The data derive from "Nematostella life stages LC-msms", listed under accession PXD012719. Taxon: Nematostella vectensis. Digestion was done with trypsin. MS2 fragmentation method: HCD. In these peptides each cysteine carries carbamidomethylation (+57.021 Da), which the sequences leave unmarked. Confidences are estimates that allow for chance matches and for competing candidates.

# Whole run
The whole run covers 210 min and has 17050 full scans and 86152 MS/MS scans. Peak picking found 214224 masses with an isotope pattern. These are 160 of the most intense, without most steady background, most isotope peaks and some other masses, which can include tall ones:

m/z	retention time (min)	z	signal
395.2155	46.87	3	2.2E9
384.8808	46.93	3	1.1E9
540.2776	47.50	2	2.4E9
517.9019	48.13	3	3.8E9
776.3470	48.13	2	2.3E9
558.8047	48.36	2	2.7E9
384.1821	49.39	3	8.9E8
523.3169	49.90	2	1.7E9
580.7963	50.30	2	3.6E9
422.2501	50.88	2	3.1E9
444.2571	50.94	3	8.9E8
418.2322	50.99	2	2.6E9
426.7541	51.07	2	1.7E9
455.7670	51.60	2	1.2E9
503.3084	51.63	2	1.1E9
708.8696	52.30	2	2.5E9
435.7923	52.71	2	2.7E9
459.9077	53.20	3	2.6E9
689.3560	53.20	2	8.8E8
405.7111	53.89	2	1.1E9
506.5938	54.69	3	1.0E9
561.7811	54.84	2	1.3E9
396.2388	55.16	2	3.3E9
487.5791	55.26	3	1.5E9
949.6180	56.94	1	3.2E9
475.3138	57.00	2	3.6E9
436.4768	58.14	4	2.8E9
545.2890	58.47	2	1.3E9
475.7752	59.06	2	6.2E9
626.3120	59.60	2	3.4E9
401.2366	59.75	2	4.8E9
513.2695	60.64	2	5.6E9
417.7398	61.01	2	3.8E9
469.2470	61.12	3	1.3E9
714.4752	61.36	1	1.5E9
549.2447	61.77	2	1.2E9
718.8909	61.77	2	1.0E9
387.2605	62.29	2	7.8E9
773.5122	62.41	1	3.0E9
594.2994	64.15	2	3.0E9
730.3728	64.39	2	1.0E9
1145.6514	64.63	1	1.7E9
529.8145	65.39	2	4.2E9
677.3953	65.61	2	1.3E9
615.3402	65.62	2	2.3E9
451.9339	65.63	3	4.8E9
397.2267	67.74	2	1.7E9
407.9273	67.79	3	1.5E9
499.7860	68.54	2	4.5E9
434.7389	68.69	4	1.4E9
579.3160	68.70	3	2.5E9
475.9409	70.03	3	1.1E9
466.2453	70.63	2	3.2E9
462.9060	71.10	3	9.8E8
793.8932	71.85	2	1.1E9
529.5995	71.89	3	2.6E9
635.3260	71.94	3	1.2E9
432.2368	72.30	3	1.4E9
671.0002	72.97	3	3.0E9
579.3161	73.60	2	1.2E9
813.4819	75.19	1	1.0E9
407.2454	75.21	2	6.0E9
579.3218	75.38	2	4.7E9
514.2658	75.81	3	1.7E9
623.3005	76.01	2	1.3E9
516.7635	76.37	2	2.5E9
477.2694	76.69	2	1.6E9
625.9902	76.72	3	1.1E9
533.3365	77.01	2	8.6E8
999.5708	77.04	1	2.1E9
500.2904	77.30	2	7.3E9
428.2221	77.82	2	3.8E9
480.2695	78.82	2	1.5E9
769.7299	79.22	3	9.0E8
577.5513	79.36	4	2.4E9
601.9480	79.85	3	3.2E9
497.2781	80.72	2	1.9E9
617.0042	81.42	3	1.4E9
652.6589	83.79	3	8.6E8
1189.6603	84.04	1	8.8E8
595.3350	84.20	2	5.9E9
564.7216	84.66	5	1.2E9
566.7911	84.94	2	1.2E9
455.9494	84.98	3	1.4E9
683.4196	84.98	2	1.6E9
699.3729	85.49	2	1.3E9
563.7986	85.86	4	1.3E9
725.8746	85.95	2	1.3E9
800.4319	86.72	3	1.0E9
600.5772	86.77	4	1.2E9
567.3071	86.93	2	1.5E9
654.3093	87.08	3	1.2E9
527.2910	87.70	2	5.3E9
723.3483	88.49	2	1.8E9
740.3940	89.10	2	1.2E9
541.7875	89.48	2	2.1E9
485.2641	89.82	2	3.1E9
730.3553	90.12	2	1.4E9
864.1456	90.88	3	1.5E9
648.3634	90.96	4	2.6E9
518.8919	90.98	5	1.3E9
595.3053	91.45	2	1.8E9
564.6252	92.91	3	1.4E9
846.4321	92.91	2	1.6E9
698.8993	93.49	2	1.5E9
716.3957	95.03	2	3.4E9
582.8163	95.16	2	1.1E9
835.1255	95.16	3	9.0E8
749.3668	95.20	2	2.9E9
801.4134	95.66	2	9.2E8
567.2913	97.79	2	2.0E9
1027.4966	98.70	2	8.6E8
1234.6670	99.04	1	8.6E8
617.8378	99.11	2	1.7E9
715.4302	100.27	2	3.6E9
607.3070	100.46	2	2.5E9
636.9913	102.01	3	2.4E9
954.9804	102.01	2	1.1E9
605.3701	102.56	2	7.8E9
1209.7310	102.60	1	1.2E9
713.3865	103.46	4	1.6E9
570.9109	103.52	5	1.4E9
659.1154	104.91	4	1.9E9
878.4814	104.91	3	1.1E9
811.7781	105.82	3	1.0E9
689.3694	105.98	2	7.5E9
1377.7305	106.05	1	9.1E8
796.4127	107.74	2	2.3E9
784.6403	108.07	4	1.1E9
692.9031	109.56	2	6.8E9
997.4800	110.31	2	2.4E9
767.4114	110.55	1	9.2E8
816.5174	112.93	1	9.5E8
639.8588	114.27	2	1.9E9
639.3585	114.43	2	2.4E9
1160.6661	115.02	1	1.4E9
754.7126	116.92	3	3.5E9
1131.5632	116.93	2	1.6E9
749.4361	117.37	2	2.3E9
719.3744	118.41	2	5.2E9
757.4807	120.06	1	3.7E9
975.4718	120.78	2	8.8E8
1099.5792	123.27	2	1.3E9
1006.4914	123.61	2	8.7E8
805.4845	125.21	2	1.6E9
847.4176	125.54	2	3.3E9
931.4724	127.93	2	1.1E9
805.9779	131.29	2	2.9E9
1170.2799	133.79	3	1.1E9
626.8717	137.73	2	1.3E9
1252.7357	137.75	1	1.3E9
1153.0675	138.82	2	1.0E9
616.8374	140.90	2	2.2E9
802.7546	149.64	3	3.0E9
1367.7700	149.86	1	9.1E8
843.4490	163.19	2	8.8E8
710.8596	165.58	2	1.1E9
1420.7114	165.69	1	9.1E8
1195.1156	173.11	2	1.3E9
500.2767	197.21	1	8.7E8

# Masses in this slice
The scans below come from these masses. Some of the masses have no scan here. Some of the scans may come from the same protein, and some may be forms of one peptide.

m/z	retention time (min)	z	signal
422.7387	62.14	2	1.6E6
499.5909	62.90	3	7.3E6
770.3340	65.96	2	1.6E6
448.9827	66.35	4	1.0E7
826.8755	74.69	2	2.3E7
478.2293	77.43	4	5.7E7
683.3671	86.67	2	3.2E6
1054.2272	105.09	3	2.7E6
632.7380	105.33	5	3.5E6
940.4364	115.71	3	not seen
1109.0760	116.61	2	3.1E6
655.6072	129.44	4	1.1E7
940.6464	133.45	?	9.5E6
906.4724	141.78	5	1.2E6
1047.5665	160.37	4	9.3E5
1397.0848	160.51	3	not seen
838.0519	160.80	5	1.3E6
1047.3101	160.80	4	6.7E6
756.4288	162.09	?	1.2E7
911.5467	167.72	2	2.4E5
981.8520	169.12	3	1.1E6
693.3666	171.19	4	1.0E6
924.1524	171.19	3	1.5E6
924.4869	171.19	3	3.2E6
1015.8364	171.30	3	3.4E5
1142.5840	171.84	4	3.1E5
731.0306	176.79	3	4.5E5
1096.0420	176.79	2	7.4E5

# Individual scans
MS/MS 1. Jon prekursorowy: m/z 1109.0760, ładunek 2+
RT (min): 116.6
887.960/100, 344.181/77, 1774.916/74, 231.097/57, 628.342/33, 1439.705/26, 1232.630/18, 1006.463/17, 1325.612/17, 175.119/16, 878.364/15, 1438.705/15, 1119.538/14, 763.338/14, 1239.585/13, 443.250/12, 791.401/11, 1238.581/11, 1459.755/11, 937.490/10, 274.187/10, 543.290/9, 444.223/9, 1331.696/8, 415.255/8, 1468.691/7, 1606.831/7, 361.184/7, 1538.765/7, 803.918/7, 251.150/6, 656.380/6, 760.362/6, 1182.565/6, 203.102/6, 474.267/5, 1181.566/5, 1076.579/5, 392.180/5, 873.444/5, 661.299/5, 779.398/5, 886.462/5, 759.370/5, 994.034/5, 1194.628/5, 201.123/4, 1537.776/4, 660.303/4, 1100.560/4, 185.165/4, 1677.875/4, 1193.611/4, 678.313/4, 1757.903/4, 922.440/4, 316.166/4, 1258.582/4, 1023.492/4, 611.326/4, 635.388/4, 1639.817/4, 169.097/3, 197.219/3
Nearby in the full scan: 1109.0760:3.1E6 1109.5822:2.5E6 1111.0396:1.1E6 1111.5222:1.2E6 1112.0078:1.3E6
Potential peptides: {"TELVPAFQVLLKDCEAEVR": "probable, 90%"}
From: Phosphatase PP2A regulatory subunit A/Splicing factor 3B subunit 1-like HEAT repeat domain-containing protein (NEMVEDRAFT_v1g237453, A7SRI7)
Peak annotations: y1+ (175.119); y2+ (274.187); y4+ (474.267); y6+ (763.338); y7+ (878.364); y8+ (1006.463); y9+ (1119.538); y10+ (1232.630); y11+ (1331.696); y12+ (1459.755); y13+ (1606.831); y13++ (803.918); y14+ (1677.875); y15+ (1774.916); y15++ (887.960); y16++ (937.490); y17++ (994.034); b2+ (231.097); b3+ (344.181); b4+ (443.250); b8+ (886.462); y15-NH3+ (1757.903); a2+ (203.102); a4+ (415.255); precursor-NH3++ (1100.560); internal-PA (169.097); internal-PAF (316.166); internal-PAFQ (444.223); internal-PAFQV (543.290); internal-PAFQVL (656.380)

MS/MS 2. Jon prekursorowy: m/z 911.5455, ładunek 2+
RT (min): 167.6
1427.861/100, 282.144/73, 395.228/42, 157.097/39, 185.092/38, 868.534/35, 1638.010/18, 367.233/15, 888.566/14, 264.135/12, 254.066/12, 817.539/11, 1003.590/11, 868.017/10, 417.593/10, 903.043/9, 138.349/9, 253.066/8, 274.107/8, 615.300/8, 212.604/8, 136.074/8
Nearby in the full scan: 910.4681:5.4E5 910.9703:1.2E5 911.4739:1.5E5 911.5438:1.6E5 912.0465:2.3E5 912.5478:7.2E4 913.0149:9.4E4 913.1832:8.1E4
Potential peptides: {"SPPLPTLLDAGVLFLLR": "probable, 90%"}
From: RNA polymerase II-associated protein 1 (NEMVEDRAFT_v1g83376, A7RJ67)
Peak annotations: y7+ (817.539); y8+ (888.566); y9+ (1003.590); y13+ (1427.861); y15+ (1638.010); y16++ (868.017); b2+ (185.092); b3+ (282.144); b4+ (395.228); b3-H2O+ (264.135); a2+ (157.097); a4+ (367.233); precursor-NH3++ (903.043)

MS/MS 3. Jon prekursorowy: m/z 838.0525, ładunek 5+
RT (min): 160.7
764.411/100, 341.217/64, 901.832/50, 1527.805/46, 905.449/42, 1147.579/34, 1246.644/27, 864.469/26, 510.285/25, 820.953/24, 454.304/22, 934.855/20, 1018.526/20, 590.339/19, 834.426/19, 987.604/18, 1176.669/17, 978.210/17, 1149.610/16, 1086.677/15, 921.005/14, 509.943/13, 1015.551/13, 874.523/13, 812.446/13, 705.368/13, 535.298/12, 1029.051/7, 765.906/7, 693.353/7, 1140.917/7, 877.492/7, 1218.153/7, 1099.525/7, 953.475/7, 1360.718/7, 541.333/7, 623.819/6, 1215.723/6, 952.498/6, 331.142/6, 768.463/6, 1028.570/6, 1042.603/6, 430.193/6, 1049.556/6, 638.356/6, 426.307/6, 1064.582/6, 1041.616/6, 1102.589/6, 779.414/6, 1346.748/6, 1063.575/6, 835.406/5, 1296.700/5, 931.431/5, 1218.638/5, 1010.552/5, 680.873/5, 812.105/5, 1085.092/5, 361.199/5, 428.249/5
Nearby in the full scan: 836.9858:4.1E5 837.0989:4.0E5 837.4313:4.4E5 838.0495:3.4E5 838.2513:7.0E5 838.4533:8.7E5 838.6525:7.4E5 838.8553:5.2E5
Potential peptides: {"LNIISNLDCVNQVIGVHQLSQSLLPAIVELAEDTKWR": "confident, 99%"}
From: Phosphatase PP2A regulatory subunit A/Splicing factor 3B subunit 1-like HEAT repeat domain-containing protein (NEMVEDRAFT_v1g237453, A7SRI7)
Peak annotations: y2+ (361.199); y4+ (590.339); y5+ (705.368); y7+ (905.449); y8+ (1018.526); y9+ (1147.579); y10+ (1246.644); y10++ (623.819); y13+ (1527.805); y13++ (764.411); y13+++ (509.943); y14++ (820.953); y15++ (877.492); y16++ (921.005); y18++ (1028.570); y19++ (1085.092); y21+++ (812.105); y24+++ (901.832); y25+++ (934.855); y27+++ (1015.551); b3+ (341.217); b4+ (454.304); b5+ (541.333); b7+ (768.463); y14-NH3++ (812.446); b6-NH3+ (638.356); a4+ (426.307); internal-NIIS (428.249); internal-SNLD (430.193)

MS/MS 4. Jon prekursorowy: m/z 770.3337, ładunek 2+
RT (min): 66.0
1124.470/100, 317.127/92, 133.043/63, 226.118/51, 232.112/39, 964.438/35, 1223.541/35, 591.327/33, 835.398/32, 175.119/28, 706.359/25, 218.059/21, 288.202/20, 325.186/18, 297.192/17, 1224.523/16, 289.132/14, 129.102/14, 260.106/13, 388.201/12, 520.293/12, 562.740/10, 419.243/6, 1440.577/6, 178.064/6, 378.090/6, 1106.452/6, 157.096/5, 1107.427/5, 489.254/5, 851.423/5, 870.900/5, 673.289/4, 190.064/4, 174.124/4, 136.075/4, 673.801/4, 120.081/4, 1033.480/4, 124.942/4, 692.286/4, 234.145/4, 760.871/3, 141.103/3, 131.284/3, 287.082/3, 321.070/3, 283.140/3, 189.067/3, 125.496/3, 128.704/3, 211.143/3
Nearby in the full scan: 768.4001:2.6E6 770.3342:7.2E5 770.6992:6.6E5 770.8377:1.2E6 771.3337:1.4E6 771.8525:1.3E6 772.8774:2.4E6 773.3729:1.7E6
Potential peptides: {"VGCVCEEDATMIR": "confident, 99%"}
From: Cytochrome c oxidase subunit 5B, mitochondrial (NEMVEDRAFT_v1g116927, A7SG22)
Peak annotations: y1+ (175.119); y2+ (288.202); y3+ (419.243); y4+ (520.293); y5+ (591.327); y6+ (706.359); y7+ (835.398); y8+ (964.438); y9+ (1124.470); y9++ (562.740); y10+ (1223.541); y11++ (692.286); y12+ (1440.577); b2+ (157.096); b3+ (317.127); y9-H2O+ (1106.452); y9-NH3+ (1107.427); a2+ (129.102); a3+ (289.132); internal-GC-CO (190.064); internal-GC (218.059); internal-CV-CO (232.112); internal-CV (260.106); immonium C(cam) (133.043)

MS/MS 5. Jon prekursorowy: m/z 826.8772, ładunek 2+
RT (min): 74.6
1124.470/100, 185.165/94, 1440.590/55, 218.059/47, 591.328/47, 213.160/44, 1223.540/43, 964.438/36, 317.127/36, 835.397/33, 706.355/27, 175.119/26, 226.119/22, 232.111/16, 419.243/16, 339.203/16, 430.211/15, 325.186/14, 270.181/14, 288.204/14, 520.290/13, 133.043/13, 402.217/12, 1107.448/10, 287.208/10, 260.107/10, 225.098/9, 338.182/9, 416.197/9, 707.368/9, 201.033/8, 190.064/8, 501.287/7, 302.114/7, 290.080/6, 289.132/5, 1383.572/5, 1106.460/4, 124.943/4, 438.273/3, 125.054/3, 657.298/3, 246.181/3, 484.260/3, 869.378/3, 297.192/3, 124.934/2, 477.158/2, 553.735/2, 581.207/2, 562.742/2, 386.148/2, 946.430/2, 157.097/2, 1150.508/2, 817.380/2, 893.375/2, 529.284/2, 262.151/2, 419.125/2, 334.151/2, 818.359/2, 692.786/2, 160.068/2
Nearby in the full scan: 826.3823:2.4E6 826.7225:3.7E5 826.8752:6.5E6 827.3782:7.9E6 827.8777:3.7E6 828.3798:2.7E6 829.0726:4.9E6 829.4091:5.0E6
Compared with scan 4, the neutral mass is about 113.09 Da heavier. Shared peaks include that scan's y5+, y6+, y7+, y8+, y9+, y9++, y10+ and y12+. Shifted by that mass: scan 4's b2+ to 270.181 (b3+ here), b3+ to 430.211 (b4+ here).
Potential peptides: {"IVGCVCEEDATMIR": "confident, 99%"}
From: Cytochrome c oxidase subunit 5B, mitochondrial (NEMVEDRAFT_v1g116927, A7SG22)
Peak annotations: y1+ (175.119); y2+ (288.204); y3+ (419.243); y4+ (520.290); y5+ (591.328); y6+ (706.355); y7+ (835.397); y8+ (964.438); y9+ (1124.470); y9++ (562.742); y10+ (1223.540); y11+ (1383.572); y12+ (1440.590); b2+ (213.160); b3+ (270.181); b4+ (430.211); b5+ (529.284); b7+ (818.359); y3-NH3+ (402.217); y7-H2O+ (817.380); y8-H2O+ (946.430); y9-H2O+ (1106.460); y9-NH3+ (1107.448); y9-H2O++ (553.735); a2+ (185.165); a5+ (501.287); internal-VG (157.097); internal-GC-CO (190.064); internal-GC (218.059); internal-CV-CO (232.111); internal-CV (260.107); internal-CE (290.080); internal-VGC (317.127); internal-VGCV (416.197); internal-CEE (419.125); internal-GCVC (477.158); immonium C(cam) (133.043)

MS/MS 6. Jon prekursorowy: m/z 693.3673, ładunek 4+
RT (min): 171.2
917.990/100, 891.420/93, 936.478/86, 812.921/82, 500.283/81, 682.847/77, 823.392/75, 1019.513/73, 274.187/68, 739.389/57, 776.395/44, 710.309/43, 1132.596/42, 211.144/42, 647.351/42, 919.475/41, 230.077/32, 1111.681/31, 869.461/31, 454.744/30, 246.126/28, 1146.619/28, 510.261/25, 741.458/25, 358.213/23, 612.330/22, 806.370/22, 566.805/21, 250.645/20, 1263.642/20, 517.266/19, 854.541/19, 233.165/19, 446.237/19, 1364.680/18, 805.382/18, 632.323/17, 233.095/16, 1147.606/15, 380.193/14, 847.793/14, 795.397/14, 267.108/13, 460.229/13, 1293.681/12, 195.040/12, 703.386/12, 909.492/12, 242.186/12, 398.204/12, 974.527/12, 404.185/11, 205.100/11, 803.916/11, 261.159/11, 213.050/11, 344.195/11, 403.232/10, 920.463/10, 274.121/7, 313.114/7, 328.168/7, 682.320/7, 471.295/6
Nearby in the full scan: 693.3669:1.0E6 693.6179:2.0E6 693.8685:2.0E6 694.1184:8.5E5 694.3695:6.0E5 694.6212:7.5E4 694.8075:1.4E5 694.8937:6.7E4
Potential peptides: {"DNTIEHLLPLFLTMLKDEFPEVR": "confident, 99%"}
From: Phosphatase PP2A regulatory subunit A/Splicing factor 3B subunit 1-like HEAT repeat domain-containing protein (NEMVEDRAFT_v1g237453, A7SRI7)
Peak annotations: y2+ (274.187); y3+ (403.232); y4+ (500.283); y4++ (250.645); y5+ (647.351); y6+ (776.395); y7+ (891.420); y8+ (1019.513); y8++ (510.261); y9+ (1132.596); y9++ (566.805); y10+ (1263.642); y10++ (632.323); y11+ (1364.680); y11++ (682.847); y12++ (739.389); y13++ (812.921); y14++ (869.461); y15++ (917.990); y15+++ (612.330); y16++ (974.527); y21+++ (847.793); b2+ (230.077); b6+ (710.309); b7+ (823.392); b8+ (936.478); b9++ (517.266); b10+ (1146.619); b11+ (1293.681); y13-H2O++ (803.916); b2-NH3+ (213.050); b3-H2O+ (313.114); b7-H2O+ (805.382); b7-NH3+ (806.370); b8-NH3++ (460.229); a6+ (682.320); a7+ (795.397); internal-TM-CO (205.100); internal-LP (211.144); internal-TM (233.095); internal-LF-CO (233.165); internal-LK (242.186); internal-LF (261.159); internal-EH (267.108); internal-PLF (358.213); internal-IEH (380.193); internal-LPLF (471.295); internal-PLFLTM (703.386)

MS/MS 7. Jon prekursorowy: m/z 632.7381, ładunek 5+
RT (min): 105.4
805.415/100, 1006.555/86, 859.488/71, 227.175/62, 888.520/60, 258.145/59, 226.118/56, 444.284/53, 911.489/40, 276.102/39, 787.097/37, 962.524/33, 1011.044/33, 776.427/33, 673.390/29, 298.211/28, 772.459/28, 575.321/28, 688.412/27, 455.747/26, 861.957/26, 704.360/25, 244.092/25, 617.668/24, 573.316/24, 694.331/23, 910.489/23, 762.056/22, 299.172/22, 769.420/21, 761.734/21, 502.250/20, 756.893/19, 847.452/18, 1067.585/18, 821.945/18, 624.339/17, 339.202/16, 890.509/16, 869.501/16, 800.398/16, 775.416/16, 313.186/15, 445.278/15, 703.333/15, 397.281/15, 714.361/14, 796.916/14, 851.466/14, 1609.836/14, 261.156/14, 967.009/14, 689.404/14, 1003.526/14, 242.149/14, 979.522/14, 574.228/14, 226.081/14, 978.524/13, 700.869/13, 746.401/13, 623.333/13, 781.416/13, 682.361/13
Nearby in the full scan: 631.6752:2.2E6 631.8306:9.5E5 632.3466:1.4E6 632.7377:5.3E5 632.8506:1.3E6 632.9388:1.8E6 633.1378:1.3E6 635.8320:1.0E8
Potential peptides: {"LLAVENCPQIAQVLPHEDKDSILMPTVK isolated at M+1": "confident, 98%"}
From: Phosphatase PP2A regulatory subunit A/Splicing factor 3B subunit 1-like HEAT repeat domain-containing protein (NEMVEDRAFT_v1g237453, A7SRI7)
Peak annotations: y4+ (444.284); y5+ (575.321); y6+ (688.412); y8+ (888.520); y13++ (756.893); y14+ (1609.836); y14++ (805.415); y15++ (861.957); y16++ (911.489); y18++ (1011.044); y19++ (1067.585); y21+++ (787.097); b2+ (227.175); b3+ (298.211); b4+ (397.281); b7+ (800.398); y14-NH3++ (796.916); y17-NH3++ (967.009); b6-NH3+ (623.333); internal-AQV (299.172); internal-QIA (313.186); internal-PQI (339.202); b6-NH3+ M+1 (624.339)

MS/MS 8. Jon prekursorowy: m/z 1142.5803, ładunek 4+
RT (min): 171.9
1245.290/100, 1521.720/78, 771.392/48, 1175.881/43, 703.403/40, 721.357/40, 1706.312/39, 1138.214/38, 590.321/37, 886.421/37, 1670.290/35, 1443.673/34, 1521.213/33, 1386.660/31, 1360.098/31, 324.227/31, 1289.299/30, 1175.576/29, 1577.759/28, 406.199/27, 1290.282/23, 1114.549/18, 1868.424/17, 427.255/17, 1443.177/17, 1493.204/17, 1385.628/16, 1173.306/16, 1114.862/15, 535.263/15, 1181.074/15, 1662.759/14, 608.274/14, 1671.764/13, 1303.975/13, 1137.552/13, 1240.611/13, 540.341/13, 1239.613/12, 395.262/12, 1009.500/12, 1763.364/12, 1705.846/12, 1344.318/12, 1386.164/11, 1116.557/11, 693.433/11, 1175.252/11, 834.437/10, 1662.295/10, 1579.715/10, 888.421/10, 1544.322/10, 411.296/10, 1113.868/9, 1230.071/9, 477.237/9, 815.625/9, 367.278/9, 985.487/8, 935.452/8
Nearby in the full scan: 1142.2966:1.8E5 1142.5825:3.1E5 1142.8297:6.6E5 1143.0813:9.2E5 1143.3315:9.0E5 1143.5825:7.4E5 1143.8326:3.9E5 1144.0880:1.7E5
Potential peptides: {"LAIIEYMPLLAGQLGVDFFDEKLNTLCMSWLVDHVCSIR": "probable, 90%"}
From: Phosphatase PP2A regulatory subunit A/Splicing factor 3B subunit 1-like HEAT repeat domain-containing protein (NEMVEDRAFT_v1g237453, A7SRI7)
Peak annotations: y4+ (535.263); y6+ (771.392); y7+ (886.421); y8+ (985.487); y13+ (1662.759); y14++ (888.421); y18++ (1116.557); y19++ (1181.074); y23++ (1443.177); y25++ (1521.213); y26++ (1577.759); y28++ (1670.290); y28+++ (1113.868); y29+++ (1137.552); y30+++ (1175.252); y32+++ (1245.290); b4+ (411.296); b5+ (540.341); b6+ (703.403); b7+ (834.437); y20-NH3++ (1230.071); internal-PLL (324.227); internal-PLLA (395.262); internal-IEY (406.199); internal-AIIE (427.255); y30+++ M+1 (1175.576); y23++ M+1 (1443.673); y25++ M+1 (1521.720)

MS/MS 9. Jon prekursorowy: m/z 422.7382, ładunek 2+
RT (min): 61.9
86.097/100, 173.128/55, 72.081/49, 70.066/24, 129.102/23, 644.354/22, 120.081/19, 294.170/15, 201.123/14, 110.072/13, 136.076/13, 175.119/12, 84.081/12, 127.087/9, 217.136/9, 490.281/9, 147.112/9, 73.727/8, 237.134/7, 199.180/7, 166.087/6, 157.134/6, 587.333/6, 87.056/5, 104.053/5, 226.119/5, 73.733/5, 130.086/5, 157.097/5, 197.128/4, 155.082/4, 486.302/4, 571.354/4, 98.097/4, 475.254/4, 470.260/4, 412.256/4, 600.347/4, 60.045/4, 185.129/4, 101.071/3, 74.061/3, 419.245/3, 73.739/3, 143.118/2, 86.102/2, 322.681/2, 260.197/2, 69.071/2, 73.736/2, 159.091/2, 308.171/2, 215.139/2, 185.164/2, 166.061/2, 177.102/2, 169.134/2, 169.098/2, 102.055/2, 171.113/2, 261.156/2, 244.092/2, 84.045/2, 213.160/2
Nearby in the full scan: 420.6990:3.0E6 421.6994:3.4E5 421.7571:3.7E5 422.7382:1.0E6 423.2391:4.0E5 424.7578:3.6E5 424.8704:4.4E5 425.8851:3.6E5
Potential peptides: {"SLGPALMR": "confident, 98%"}
From: Serine protease K12H4.7 (NEMVEDRAFT_v1g204006, A7RYG7)
Peak annotations: y1+ (175.119); y3+ (419.245); y4+ (490.281); y5+ (587.333); y5++ (294.170); y6+ (644.354); y6++ (322.681); b2+ (201.123); a1+ (60.045); a2+ (173.128); internal-GP-CO (127.087); internal-LG-CO (143.118); internal-GP (155.082); internal-AL-CO (157.134); internal-PA (169.098); internal-LG (171.113); internal-AL (185.129); internal-GPA (226.119); immonium P (70.066); immonium L/I (86.097); immonium M (104.053)

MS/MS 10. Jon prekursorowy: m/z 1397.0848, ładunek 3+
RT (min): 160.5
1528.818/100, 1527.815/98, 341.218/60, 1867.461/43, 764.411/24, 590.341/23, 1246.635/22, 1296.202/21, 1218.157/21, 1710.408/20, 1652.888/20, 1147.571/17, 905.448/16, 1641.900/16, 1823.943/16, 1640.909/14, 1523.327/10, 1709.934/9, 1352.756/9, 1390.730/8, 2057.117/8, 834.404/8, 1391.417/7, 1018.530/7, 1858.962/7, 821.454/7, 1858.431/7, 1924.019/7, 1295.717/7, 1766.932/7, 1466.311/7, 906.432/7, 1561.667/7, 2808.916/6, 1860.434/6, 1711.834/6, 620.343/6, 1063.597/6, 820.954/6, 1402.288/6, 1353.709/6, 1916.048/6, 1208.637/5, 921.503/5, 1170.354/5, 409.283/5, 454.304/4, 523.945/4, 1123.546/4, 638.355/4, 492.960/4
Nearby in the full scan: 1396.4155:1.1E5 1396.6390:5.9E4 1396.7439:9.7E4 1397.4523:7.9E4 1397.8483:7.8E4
Potential peptides: {"LNIISNLDCVNQVIGVHQLSQ[Deamidated]SLLPAIVELAEDTKWR isolated at M+2": "possible, 60%", "LNIISNLDCVNQVIGVHQ[Deamidated]LSQSLLPAIVELAEDTKWR isolated at M+2": "unlikely, 30%"}
From: Phosphatase PP2A regulatory subunit A/Splicing factor 3B subunit 1-like HEAT repeat domain-containing protein (NEMVEDRAFT_v1g237453, A7SRI7)
Peak annotations, taking the likeliest candidate: y4+ (590.341); y6+ (834.404); y7+ (905.448); y8+ (1018.530); y9+ (1147.571); y10+ (1246.635); y13+ (1527.815); y13++ (764.411); y14+ (1640.909); y14++ (820.954); y18+ (2057.117); y21++ (1218.157); y23++ (1296.202); y24++ (1352.756); y25++ (1402.288); y26++ (1466.311); y27++ (1523.327); y29++ (1652.888); y30++ (1710.408); y31++ (1766.932); y32++ (1823.943); y33++ (1867.461); y34++ (1924.019); b3+ (341.218); b4+ (454.304); b30++ (1641.900); y33-H2O++ (1858.431); y33-NH3++ (1858.962); b6-NH3+ (638.355); b22-H2O++ (1208.637); precursor-NH3+++ (1390.730); y14++ M+1 (821.454); y13+ M+1 (1528.818)

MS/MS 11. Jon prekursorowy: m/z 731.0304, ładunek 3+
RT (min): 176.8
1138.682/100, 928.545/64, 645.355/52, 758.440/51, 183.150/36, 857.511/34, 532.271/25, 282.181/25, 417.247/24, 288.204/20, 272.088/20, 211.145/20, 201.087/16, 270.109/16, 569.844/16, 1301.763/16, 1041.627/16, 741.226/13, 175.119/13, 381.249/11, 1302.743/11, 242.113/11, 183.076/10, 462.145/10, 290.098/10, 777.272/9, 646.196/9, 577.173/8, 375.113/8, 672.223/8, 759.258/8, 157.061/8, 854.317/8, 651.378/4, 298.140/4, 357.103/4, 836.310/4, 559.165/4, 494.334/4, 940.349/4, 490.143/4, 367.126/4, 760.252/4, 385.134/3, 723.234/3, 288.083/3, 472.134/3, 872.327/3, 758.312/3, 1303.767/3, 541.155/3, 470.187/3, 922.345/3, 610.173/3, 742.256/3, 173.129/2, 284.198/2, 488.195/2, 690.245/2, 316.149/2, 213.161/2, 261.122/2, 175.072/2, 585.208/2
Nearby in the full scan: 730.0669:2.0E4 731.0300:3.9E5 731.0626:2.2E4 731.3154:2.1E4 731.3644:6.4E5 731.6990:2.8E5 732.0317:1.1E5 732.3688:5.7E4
Potential peptides: {"[Acetyl]-ASSDGDDSLYPIAVLIDELR": "confident, 99%"}
From: Phosphatase PP2A regulatory subunit A/Splicing factor 3B subunit 1-like HEAT repeat domain-containing protein (NEMVEDRAFT_v1g237453, A7SRI7)
Peak annotations: y1+ (175.119); y2+ (288.204); y3+ (417.247); y4+ (532.271); y5+ (645.355); y6+ (758.440); y7+ (857.511); y8+ (928.545); y9+ (1041.627); y10+ (1138.682); y10++ (569.844); y11+ (1301.763); y11++ (651.378); b2+ (201.087); b2-H2O+ (183.076); b3-H2O+ (270.109); b4-H2O+ (385.134); b9-H2O+ (872.327); internal-SS-H2O (157.061); internal-SS (175.072); internal-PI-CO (183.150); internal-PI (211.145); internal-VL (213.161); internal-YP (261.122); internal-SSD-H2O (272.088); internal-PIA (282.181); internal-IAV (284.198); internal-DGD (288.083); internal-SSD (290.098); internal-DSL-H2O (298.140); internal-DSL (316.149); internal-SDGD (375.113); internal-PIAV (381.249); internal-PIAVL (494.334)

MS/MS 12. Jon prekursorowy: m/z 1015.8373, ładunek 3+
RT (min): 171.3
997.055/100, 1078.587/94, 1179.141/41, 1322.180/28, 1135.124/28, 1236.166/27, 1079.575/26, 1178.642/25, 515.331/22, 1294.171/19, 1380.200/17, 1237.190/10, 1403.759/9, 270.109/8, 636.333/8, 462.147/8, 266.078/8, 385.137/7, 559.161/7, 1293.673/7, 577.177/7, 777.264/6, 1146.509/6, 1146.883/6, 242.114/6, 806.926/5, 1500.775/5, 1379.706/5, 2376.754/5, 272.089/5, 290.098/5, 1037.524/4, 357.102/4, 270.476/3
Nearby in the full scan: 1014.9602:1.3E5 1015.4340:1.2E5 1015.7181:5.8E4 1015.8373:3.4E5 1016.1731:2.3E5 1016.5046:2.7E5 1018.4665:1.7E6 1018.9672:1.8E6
Potential peptides: {"[Acetyl]-ASSDGDDSLYPIAVLIDELRNEDVQLR": "probable, 90%"}
From: Phosphatase PP2A regulatory subunit A/Splicing factor 3B subunit 1-like HEAT repeat domain-containing protein (NEMVEDRAFT_v1g237453, A7SRI7)
Peak annotations: y4+ (515.331); y10++ (636.333); y13++ (806.926); y17++ (997.055); y18++ (1078.587); y19++ (1135.124); y20++ (1178.642); y21++ (1236.166); y22++ (1293.673); y23++ (1322.180); y24++ (1379.706); b8+ (777.264); b3-H2O+ (270.109); b4-H2O+ (385.137); internal-SSD-H2O (272.089); internal-SSD (290.098); y20++ M+1 (1179.141); y22++ M+1 (1294.171)

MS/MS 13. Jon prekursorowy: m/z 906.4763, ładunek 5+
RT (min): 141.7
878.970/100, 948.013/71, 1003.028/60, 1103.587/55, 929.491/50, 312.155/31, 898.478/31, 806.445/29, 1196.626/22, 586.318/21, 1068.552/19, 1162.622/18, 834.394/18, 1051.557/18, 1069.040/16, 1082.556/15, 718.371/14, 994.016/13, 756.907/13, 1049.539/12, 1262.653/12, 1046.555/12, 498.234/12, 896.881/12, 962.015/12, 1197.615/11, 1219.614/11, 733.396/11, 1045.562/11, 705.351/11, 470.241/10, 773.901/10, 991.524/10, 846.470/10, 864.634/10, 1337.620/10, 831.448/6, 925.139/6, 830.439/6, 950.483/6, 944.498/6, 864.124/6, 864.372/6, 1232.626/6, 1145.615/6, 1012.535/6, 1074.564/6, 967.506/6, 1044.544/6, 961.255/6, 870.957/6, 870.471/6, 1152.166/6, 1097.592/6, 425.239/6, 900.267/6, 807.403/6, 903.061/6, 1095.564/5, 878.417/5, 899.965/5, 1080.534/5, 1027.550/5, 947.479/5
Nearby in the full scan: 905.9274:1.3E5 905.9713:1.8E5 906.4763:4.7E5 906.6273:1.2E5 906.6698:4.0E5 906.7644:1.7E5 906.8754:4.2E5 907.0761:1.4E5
Potential peptides: {"WPHDVTSLLLPASHGALVPVDWMFTPIVDLHNHIINSEQK isolated at M+1": "probable, 90%"}
From: RNA polymerase II-associated protein 1 (NEMVEDRAFT_v1g83376, A7RJ67)
Peak annotations: y6+ (718.371); y7+ (831.448); y9+ (1082.556); y10+ (1219.614); y13++ (773.901); y14++ (830.439); y15++ (878.970); y15+++ (586.318); y16++ (929.491); y17++ (1003.028); y18++ (1068.552); b9+ (1049.539); b10+ (1162.622); b17++ (898.478); b18++ (948.013); b21++ (1103.587); b22++ (1196.626); b28+++ (1027.550); y17-H2O++ (994.016); internal-PVD (312.155); internal-PIVD (425.239); internal-PVDW (498.234)

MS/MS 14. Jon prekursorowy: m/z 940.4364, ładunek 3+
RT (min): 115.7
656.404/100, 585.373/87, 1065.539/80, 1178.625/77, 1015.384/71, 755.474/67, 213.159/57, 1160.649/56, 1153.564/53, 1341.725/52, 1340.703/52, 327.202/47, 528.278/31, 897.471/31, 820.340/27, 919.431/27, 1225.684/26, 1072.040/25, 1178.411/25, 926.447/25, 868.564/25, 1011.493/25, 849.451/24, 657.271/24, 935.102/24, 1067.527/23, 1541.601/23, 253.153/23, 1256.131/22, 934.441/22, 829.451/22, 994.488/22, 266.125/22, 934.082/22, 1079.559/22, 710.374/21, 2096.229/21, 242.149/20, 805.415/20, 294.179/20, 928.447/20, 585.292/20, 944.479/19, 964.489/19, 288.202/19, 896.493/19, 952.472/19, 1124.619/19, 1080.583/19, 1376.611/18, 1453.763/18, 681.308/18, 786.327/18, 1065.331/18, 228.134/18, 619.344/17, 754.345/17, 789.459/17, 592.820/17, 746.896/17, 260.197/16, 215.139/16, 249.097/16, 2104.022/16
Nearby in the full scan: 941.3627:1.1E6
Potential peptides: {"HQNNYENDYFTNVITDHAISFFK isolated at M+2": "confident, 99%"}
From: Sulfatase N-terminal domain-containing protein (NEMVEDRAFT_v1g230697, A7SQ38)
Peak annotations: y2+ (294.179); y4+ (528.278); y7+ (849.451); y8+ (964.489); y9+ (1065.539); y10+ (1178.625); y13++ (746.896); b2+ (266.125); b5+ (657.271); b6+ (786.327); b8+ (1015.384); b13++ (820.340); y19-H2O++ (1153.564); b2-NH3+ (249.097); precursor-NH3+++ (934.082); internal-NVI (327.202)

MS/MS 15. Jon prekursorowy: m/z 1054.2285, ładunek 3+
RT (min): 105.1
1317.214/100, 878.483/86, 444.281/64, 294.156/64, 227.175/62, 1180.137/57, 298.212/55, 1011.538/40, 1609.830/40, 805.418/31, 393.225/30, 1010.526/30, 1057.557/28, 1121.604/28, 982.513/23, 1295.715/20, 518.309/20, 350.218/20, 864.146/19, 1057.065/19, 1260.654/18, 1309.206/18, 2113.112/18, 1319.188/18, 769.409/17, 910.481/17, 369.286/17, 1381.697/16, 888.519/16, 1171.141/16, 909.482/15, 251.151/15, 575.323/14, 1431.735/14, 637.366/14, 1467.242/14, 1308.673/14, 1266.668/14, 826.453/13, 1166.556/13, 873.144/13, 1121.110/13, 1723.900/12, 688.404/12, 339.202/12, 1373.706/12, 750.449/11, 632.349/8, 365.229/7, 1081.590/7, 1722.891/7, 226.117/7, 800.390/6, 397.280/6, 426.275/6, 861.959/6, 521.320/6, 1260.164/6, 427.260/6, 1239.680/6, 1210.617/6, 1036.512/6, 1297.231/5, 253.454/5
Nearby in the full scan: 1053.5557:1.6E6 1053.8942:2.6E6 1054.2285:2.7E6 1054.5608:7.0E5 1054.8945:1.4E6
Potential peptides: {"LLAVENCPQIAQVLPHEDKDSILMPTVK isolated at M+2": "probable, 90%"}
From: Phosphatase PP2A regulatory subunit A/Splicing factor 3B subunit 1-like HEAT repeat domain-containing protein (NEMVEDRAFT_v1g237453, A7SRI7)
Peak annotations: y4+ (444.281); y5+ (575.323); y6+ (688.404); y8+ (888.519); y14+ (1609.830); y14++ (805.418); y15+ (1722.891); y15++ (861.959); y21++ (1180.137); y22++ (1260.164); y24++ (1381.697); b2+ (227.175); b3+ (298.212); b4+ (397.280); b7+ (800.390); y4-H2O+ (426.275); y4-NH3+ (427.260); y21-H2O++ (1171.141); y23-NH3++ (1308.673); a4+ (369.286); internal-PQI (339.202); internal-PQIAQV (637.366); y15+ M+1 (1723.900)

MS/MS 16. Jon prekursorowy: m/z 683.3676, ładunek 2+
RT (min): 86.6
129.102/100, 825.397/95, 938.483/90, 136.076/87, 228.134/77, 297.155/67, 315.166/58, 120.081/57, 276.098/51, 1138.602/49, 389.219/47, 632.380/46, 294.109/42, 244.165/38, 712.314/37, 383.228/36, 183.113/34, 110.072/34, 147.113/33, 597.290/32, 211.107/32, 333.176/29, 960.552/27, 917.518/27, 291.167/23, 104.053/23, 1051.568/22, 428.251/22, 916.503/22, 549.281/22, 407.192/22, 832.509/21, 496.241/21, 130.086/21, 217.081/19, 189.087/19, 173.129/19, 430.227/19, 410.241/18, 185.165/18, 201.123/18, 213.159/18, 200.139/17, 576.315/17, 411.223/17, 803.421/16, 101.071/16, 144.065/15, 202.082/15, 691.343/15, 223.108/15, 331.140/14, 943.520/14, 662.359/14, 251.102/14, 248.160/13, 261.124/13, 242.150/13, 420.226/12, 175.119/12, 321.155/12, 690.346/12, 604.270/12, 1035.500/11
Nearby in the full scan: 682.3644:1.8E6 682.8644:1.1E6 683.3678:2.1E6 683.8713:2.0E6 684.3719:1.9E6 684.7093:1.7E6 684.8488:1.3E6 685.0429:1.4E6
Potential peptides: {"LNSLILDTYGEK": "confident, 99%"}
From: Serine protease K12H4.7 (NEMVEDRAFT_v1g204006, A7RYG7)
Peak annotations: y1+ (147.113); y3+ (333.176); y4+ (496.241); y5+ (597.290); y6+ (712.314); y7+ (825.397); y8+ (938.483); y9+ (1051.568); y10+ (1138.602); b2+ (228.134); b3+ (315.166); b4+ (428.251); y1-H2O+ (129.102); y1-NH3+ (130.086); b2-NH3+ (211.107); b3-H2O+ (297.155); b4-H2O+ (410.241); b4-NH3+ (411.223); a2+ (200.139); internal-SL-CO (173.129); internal-SL-H2O (183.113); internal-DT-CO (189.087); internal-SL (201.123); internal-NS (202.082); internal-DT (217.081); immonium Y (136.076)

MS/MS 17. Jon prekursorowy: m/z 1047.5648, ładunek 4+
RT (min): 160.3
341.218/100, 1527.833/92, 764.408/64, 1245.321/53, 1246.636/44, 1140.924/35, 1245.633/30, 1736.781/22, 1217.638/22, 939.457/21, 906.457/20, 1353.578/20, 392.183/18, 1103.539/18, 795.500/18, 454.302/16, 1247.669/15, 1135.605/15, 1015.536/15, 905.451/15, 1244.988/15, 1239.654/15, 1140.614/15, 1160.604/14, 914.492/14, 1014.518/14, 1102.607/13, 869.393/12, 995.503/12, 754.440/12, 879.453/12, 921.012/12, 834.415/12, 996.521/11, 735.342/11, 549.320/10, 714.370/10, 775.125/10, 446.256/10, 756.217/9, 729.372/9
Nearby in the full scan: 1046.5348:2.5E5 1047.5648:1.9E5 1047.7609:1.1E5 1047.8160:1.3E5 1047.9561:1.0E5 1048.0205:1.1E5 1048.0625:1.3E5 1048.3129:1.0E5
Potential peptides: {"LNIISNLDCVNQVIGVHQLSQSLLPAIVELAEDTKWR isolated at M+1": "likely, 80%", "other": "unlikely, 20%"}
From: Phosphatase PP2A regulatory subunit A/Splicing factor 3B subunit 1-like HEAT repeat domain-containing protein (NEMVEDRAFT_v1g237453, A7SRI7), if the peptide is right
Peak annotations: y6+ (834.415); y7+ (905.451); y10+ (1246.636); y13+ (1527.833); y13++ (764.408); y16++ (921.012); y21++ (1217.638); y27+++ (1015.536); y33+++ (1244.988); b3+ (341.218); b4+ (454.302); y20-NH3++ (1140.614); y7+ M+1 (906.457); y33+++ M+1 (1245.321)

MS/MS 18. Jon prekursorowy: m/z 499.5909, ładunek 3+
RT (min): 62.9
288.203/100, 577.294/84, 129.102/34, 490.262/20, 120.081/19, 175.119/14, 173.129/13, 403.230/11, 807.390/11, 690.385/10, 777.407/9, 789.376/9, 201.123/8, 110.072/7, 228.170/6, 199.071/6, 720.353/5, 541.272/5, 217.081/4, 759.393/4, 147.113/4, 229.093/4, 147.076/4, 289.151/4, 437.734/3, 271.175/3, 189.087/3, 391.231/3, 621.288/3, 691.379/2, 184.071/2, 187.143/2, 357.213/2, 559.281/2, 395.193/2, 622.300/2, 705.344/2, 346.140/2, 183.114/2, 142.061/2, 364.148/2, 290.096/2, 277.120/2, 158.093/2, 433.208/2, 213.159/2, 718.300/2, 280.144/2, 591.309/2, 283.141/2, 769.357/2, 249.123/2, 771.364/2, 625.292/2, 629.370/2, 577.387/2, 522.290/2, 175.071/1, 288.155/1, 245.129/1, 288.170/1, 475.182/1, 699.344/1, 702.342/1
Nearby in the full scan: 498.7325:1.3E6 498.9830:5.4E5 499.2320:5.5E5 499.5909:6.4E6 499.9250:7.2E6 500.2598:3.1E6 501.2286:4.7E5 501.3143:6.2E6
Potential peptides: {"VKEFSESLSSDIR": "confident, 99%"}
From: Phosphatase PP2A regulatory subunit A/Splicing factor 3B subunit 1-like HEAT repeat domain-containing protein (NEMVEDRAFT_v1g237453, A7SRI7)
Peak annotations: y1+ (175.119); y2+ (288.203); y3+ (403.230); y4+ (490.262); y5+ (577.294); y5++ (289.151); y6+ (690.385); y7+ (777.407); y12++ (699.344); b2+ (228.170); b3+ (357.213); b5+ (591.309); b6+ (720.353); b7+ (807.390); y1-NH3+ (158.093); y2-NH3+ (271.175); y5-H2O+ (559.281); y5-H2O++ (280.144); y7-H2O+ (759.393); b6-H2O+ (702.342); b7-H2O+ (789.376); b7-H2O++ (395.193); internal-SS-CO (147.076); internal-SL-CO (173.129); internal-SS (175.071); internal-SL-H2O (183.114); internal-SE-CO (189.087); internal-SE-H2O (199.071); internal-SL (201.123); internal-SE (217.081); internal-EF-CO (249.123); internal-EF (277.120); internal-SLS (288.155); internal-SSD (290.096); internal-EFS-H2O (346.140); internal-EFS (364.148); immonium F (120.081)

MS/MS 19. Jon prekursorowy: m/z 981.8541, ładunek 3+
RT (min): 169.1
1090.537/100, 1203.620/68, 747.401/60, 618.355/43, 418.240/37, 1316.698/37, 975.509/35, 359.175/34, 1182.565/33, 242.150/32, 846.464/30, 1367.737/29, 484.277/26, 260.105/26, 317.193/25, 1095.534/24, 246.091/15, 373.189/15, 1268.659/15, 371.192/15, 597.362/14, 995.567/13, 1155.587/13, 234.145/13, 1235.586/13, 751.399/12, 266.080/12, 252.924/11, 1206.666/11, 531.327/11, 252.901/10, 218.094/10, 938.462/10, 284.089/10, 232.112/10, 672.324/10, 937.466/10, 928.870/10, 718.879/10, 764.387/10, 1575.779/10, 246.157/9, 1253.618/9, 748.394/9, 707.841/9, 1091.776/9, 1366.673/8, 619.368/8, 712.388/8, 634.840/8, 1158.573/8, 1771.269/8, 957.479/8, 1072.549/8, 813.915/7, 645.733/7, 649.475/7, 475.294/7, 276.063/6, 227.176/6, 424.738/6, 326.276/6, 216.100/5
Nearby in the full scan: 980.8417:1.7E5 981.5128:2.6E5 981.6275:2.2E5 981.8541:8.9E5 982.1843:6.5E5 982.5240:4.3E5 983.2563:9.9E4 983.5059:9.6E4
Potential peptides: {"IQELIDDKEALVCVLIDEVESLTAAR isolated at M+1": "confident, 99%"}
From: Pachytene checkpoint protein 2 homolog (NEMVEDRAFT_v1g139090, A7SZE7)
Peak annotations: y2+ (246.157); y3+ (317.193); y4+ (418.240); y5+ (531.327); y6+ (618.355); y7+ (747.401); y8+ (846.464); y9+ (975.509); y10+ (1090.537); y11+ (1203.620); y12+ (1316.698); b2+ (242.150); b3+ (371.192); b4+ (484.277); b5+ (597.362); b6+ (712.388); b10+ (1155.587); b11+ (1268.659); b11++ (634.840); b12+ (1367.737); b13++ (764.387); b14++ (813.915); internal-LI (227.176); internal-VC-CO (232.112); internal-VC (260.105); internal-VCV (359.175); internal-LVC (373.189)

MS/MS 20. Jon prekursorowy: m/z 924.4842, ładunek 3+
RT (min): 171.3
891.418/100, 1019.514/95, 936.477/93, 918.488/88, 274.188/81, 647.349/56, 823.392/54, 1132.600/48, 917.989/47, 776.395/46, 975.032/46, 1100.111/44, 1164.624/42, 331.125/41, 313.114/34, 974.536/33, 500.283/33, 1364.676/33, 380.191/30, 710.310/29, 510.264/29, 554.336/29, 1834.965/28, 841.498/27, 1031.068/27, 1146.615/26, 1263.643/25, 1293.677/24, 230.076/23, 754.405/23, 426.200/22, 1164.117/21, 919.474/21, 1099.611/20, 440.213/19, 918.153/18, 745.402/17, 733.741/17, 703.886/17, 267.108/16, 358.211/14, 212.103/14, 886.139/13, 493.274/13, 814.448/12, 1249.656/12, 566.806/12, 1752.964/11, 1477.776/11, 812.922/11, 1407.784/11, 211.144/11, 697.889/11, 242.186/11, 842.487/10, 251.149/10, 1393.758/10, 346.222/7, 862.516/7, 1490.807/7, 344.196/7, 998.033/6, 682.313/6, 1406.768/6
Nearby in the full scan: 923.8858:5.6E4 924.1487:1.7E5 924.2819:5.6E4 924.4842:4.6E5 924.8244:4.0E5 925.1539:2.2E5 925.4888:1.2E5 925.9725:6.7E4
Potential peptides: {"DNTIEHLLPLFLTMLKDEFPEVR isolated at M+1": "confident, 99%"}
From: Phosphatase PP2A regulatory subunit A/Splicing factor 3B subunit 1-like HEAT repeat domain-containing protein (NEMVEDRAFT_v1g237453, A7SRI7)
Peak annotations: y2+ (274.188); y4+ (500.283); y5+ (647.349); y6+ (776.395); y7+ (891.418); y8+ (1019.514); y8++ (510.264); y9+ (1132.600); y9++ (566.806); y10+ (1263.643); y11+ (1364.676); y12+ (1477.776); y13++ (812.922); y15+ (1834.965); y15++ (917.989); y16++ (974.536); y17++ (1031.068); y18++ (1099.611); y19++ (1164.117); b2+ (230.076); b3+ (331.125); b6+ (710.310); b7+ (823.392); b8+ (936.477); b10+ (1146.615); b11+ (1293.677); b12+ (1406.768); b12++ (703.886); b13++ (754.405); b17++ (998.033); y6-NH3++ (380.191); b3-H2O+ (313.114); b4-H2O+ (426.200); b13-H2O++ (745.402); a6+ (682.313); precursor-H2O+++ (918.153); precursor-NH3+++ (918.488); internal-LP (211.144); internal-LK (242.186); internal-HL (251.149); internal-EH (267.108); internal-PLF (358.211); internal-IEHL (493.274); y16++ M+1 (975.032); y18++ M+1 (1100.111); y19++ M+1 (1164.624)

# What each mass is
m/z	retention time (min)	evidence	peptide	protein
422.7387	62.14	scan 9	SLGPALMR	Serine protease K12H4.7 (A7RYG7)
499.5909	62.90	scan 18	VKEFSESLSSDIR	Phosphatase PP2A regulatory subunit A/Splicing factor 3B subunit 1-like HEAT repeat domain-containing protein (A7SRI7)
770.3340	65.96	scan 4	VGCVCEEDATMIR	Cytochrome c oxidase subunit 5B, mitochondrial (A7SG22)
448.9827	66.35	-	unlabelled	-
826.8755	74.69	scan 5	IVGCVCEEDATMIR	Cytochrome c oxidase subunit 5B, mitochondrial (A7SG22)
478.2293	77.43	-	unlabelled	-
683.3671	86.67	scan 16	LNSLILDTYGEK	Serine protease K12H4.7 (A7RYG7)
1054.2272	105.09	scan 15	LLAVENCPQIAQVLPHEDKDSILMPTVK isolated at M+2	Phosphatase PP2A regulatory subunit A/Splicing factor 3B subunit 1-like HEAT repeat domain-containing protein (A7SRI7)
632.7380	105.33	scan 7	LLAVENCPQIAQVLPHEDKDSILMPTVK isolated at M+1	Phosphatase PP2A regulatory subunit A/Splicing factor 3B subunit 1-like HEAT repeat domain-containing protein (A7SRI7)
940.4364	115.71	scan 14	HQNNYENDYFTNVITDHAISFFK isolated at M+2	Sulfatase N-terminal domain-containing protein (A7SQ38)
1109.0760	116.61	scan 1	TELVPAFQVLLKDCEAEVR	Phosphatase PP2A regulatory subunit A/Splicing factor 3B subunit 1-like HEAT repeat domain-containing protein (A7SRI7)
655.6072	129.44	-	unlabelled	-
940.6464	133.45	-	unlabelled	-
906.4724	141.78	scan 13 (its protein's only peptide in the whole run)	WPHDVTSLLLPASHGALVPVDWMFTPIVDLHNHIINSEQK isolated at M+1	RNA polymerase II-associated protein 1 (A7RJ67) (rests on one peptide)
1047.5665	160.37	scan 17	LNIISNLDCVNQVIGVHQLSQSLLPAIVELAEDTKWR isolated at M+1 (uncertain)	Phosphatase PP2A regulatory subunit A/Splicing factor 3B subunit 1-like HEAT repeat domain-containing protein (A7SRI7), if the peptide is right
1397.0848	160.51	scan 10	LNIISNLDCVNQVIGVHQLSQ[Deamidated]SLLPAIVELAEDTKWR isolated at M+2 (uncertain)	Phosphatase PP2A regulatory subunit A/Splicing factor 3B subunit 1-like HEAT repeat domain-containing protein (A7SRI7)
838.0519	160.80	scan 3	LNIISNLDCVNQVIGVHQLSQSLLPAIVELAEDTKWR	Phosphatase PP2A regulatory subunit A/Splicing factor 3B subunit 1-like HEAT repeat domain-containing protein (A7SRI7)
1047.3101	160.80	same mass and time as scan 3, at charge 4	LNIISNLDCVNQVIGVHQLSQSLLPAIVELAEDTKWR	Phosphatase PP2A regulatory subunit A/Splicing factor 3B subunit 1-like HEAT repeat domain-containing protein (A7SRI7)
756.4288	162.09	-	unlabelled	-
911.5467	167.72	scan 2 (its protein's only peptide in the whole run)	SPPLPTLLDAGVLFLLR	RNA polymerase II-associated protein 1 (A7RJ67) (rests on one peptide)
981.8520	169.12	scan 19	IQELIDDKEALVCVLIDEVESLTAAR isolated at M+1	Pachytene checkpoint protein 2 homolog (A7SZE7)
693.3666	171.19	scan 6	DNTIEHLLPLFLTMLKDEFPEVR	Phosphatase PP2A regulatory subunit A/Splicing factor 3B subunit 1-like HEAT repeat domain-containing protein (A7SRI7)
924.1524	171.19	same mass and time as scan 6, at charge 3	DNTIEHLLPLFLTMLKDEFPEVR	Phosphatase PP2A regulatory subunit A/Splicing factor 3B subunit 1-like HEAT repeat domain-containing protein (A7SRI7)
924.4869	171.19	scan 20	DNTIEHLLPLFLTMLKDEFPEVR isolated at M+1	Phosphatase PP2A regulatory subunit A/Splicing factor 3B subunit 1-like HEAT repeat domain-containing protein (A7SRI7)
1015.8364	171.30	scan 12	[Acetyl]-ASSDGDDSLYPIAVLIDELRNEDVQLR	Phosphatase PP2A regulatory subunit A/Splicing factor 3B subunit 1-like HEAT repeat domain-containing protein (A7SRI7)
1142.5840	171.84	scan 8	LAIIEYMPLLAGQLGVDFFDEKLNTLCMSWLVDHVCSIR	Phosphatase PP2A regulatory subunit A/Splicing factor 3B subunit 1-like HEAT repeat domain-containing protein (A7SRI7)
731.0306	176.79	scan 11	[Acetyl]-ASSDGDDSLYPIAVLIDELR	Phosphatase PP2A regulatory subunit A/Splicing factor 3B subunit 1-like HEAT repeat domain-containing protein (A7SRI7)
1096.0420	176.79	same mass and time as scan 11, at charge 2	[Acetyl]-ASSDGDDSLYPIAVLIDELR	Phosphatase PP2A regulatory subunit A/Splicing factor 3B subunit 1-like HEAT repeat domain-containing protein (A7SRI7)

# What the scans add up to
- Scans 1, 3, 6, 7, 8, 10, 11, 12, 15, 18 and 20: 8 peptides of Phosphatase PP2A regulatory subunit A/Splicing factor 3B subunit 1-like HEAT repeat domain-containing protein (NEMVEDRAFT_v1g237453, A7SRI7). These scans cover residues 2-28, 222-249, 281-299, 306-318, 359-418 and 421-459 of its 586 residues. Scan 17 may belong here too.
- Scans 2 and 13: 2 peptides of RNA polymerase II-associated protein 1 (NEMVEDRAFT_v1g83376, A7RJ67). These scans cover residues 227-243 and 847-886 of its 1151 residues.
- Scans 4 and 5: 2 peptides of Cytochrome c oxidase subunit 5B, mitochondrial (NEMVEDRAFT_v1g116927, A7SG22). These scans cover residues 48-61 of its 91 residues.
- Scans 9 and 16: 2 peptides of Serine protease K12H4.7 (NEMVEDRAFT_v1g204006, A7RYG7). These scans cover residues 279-286 and 290-301 of its 444 residues.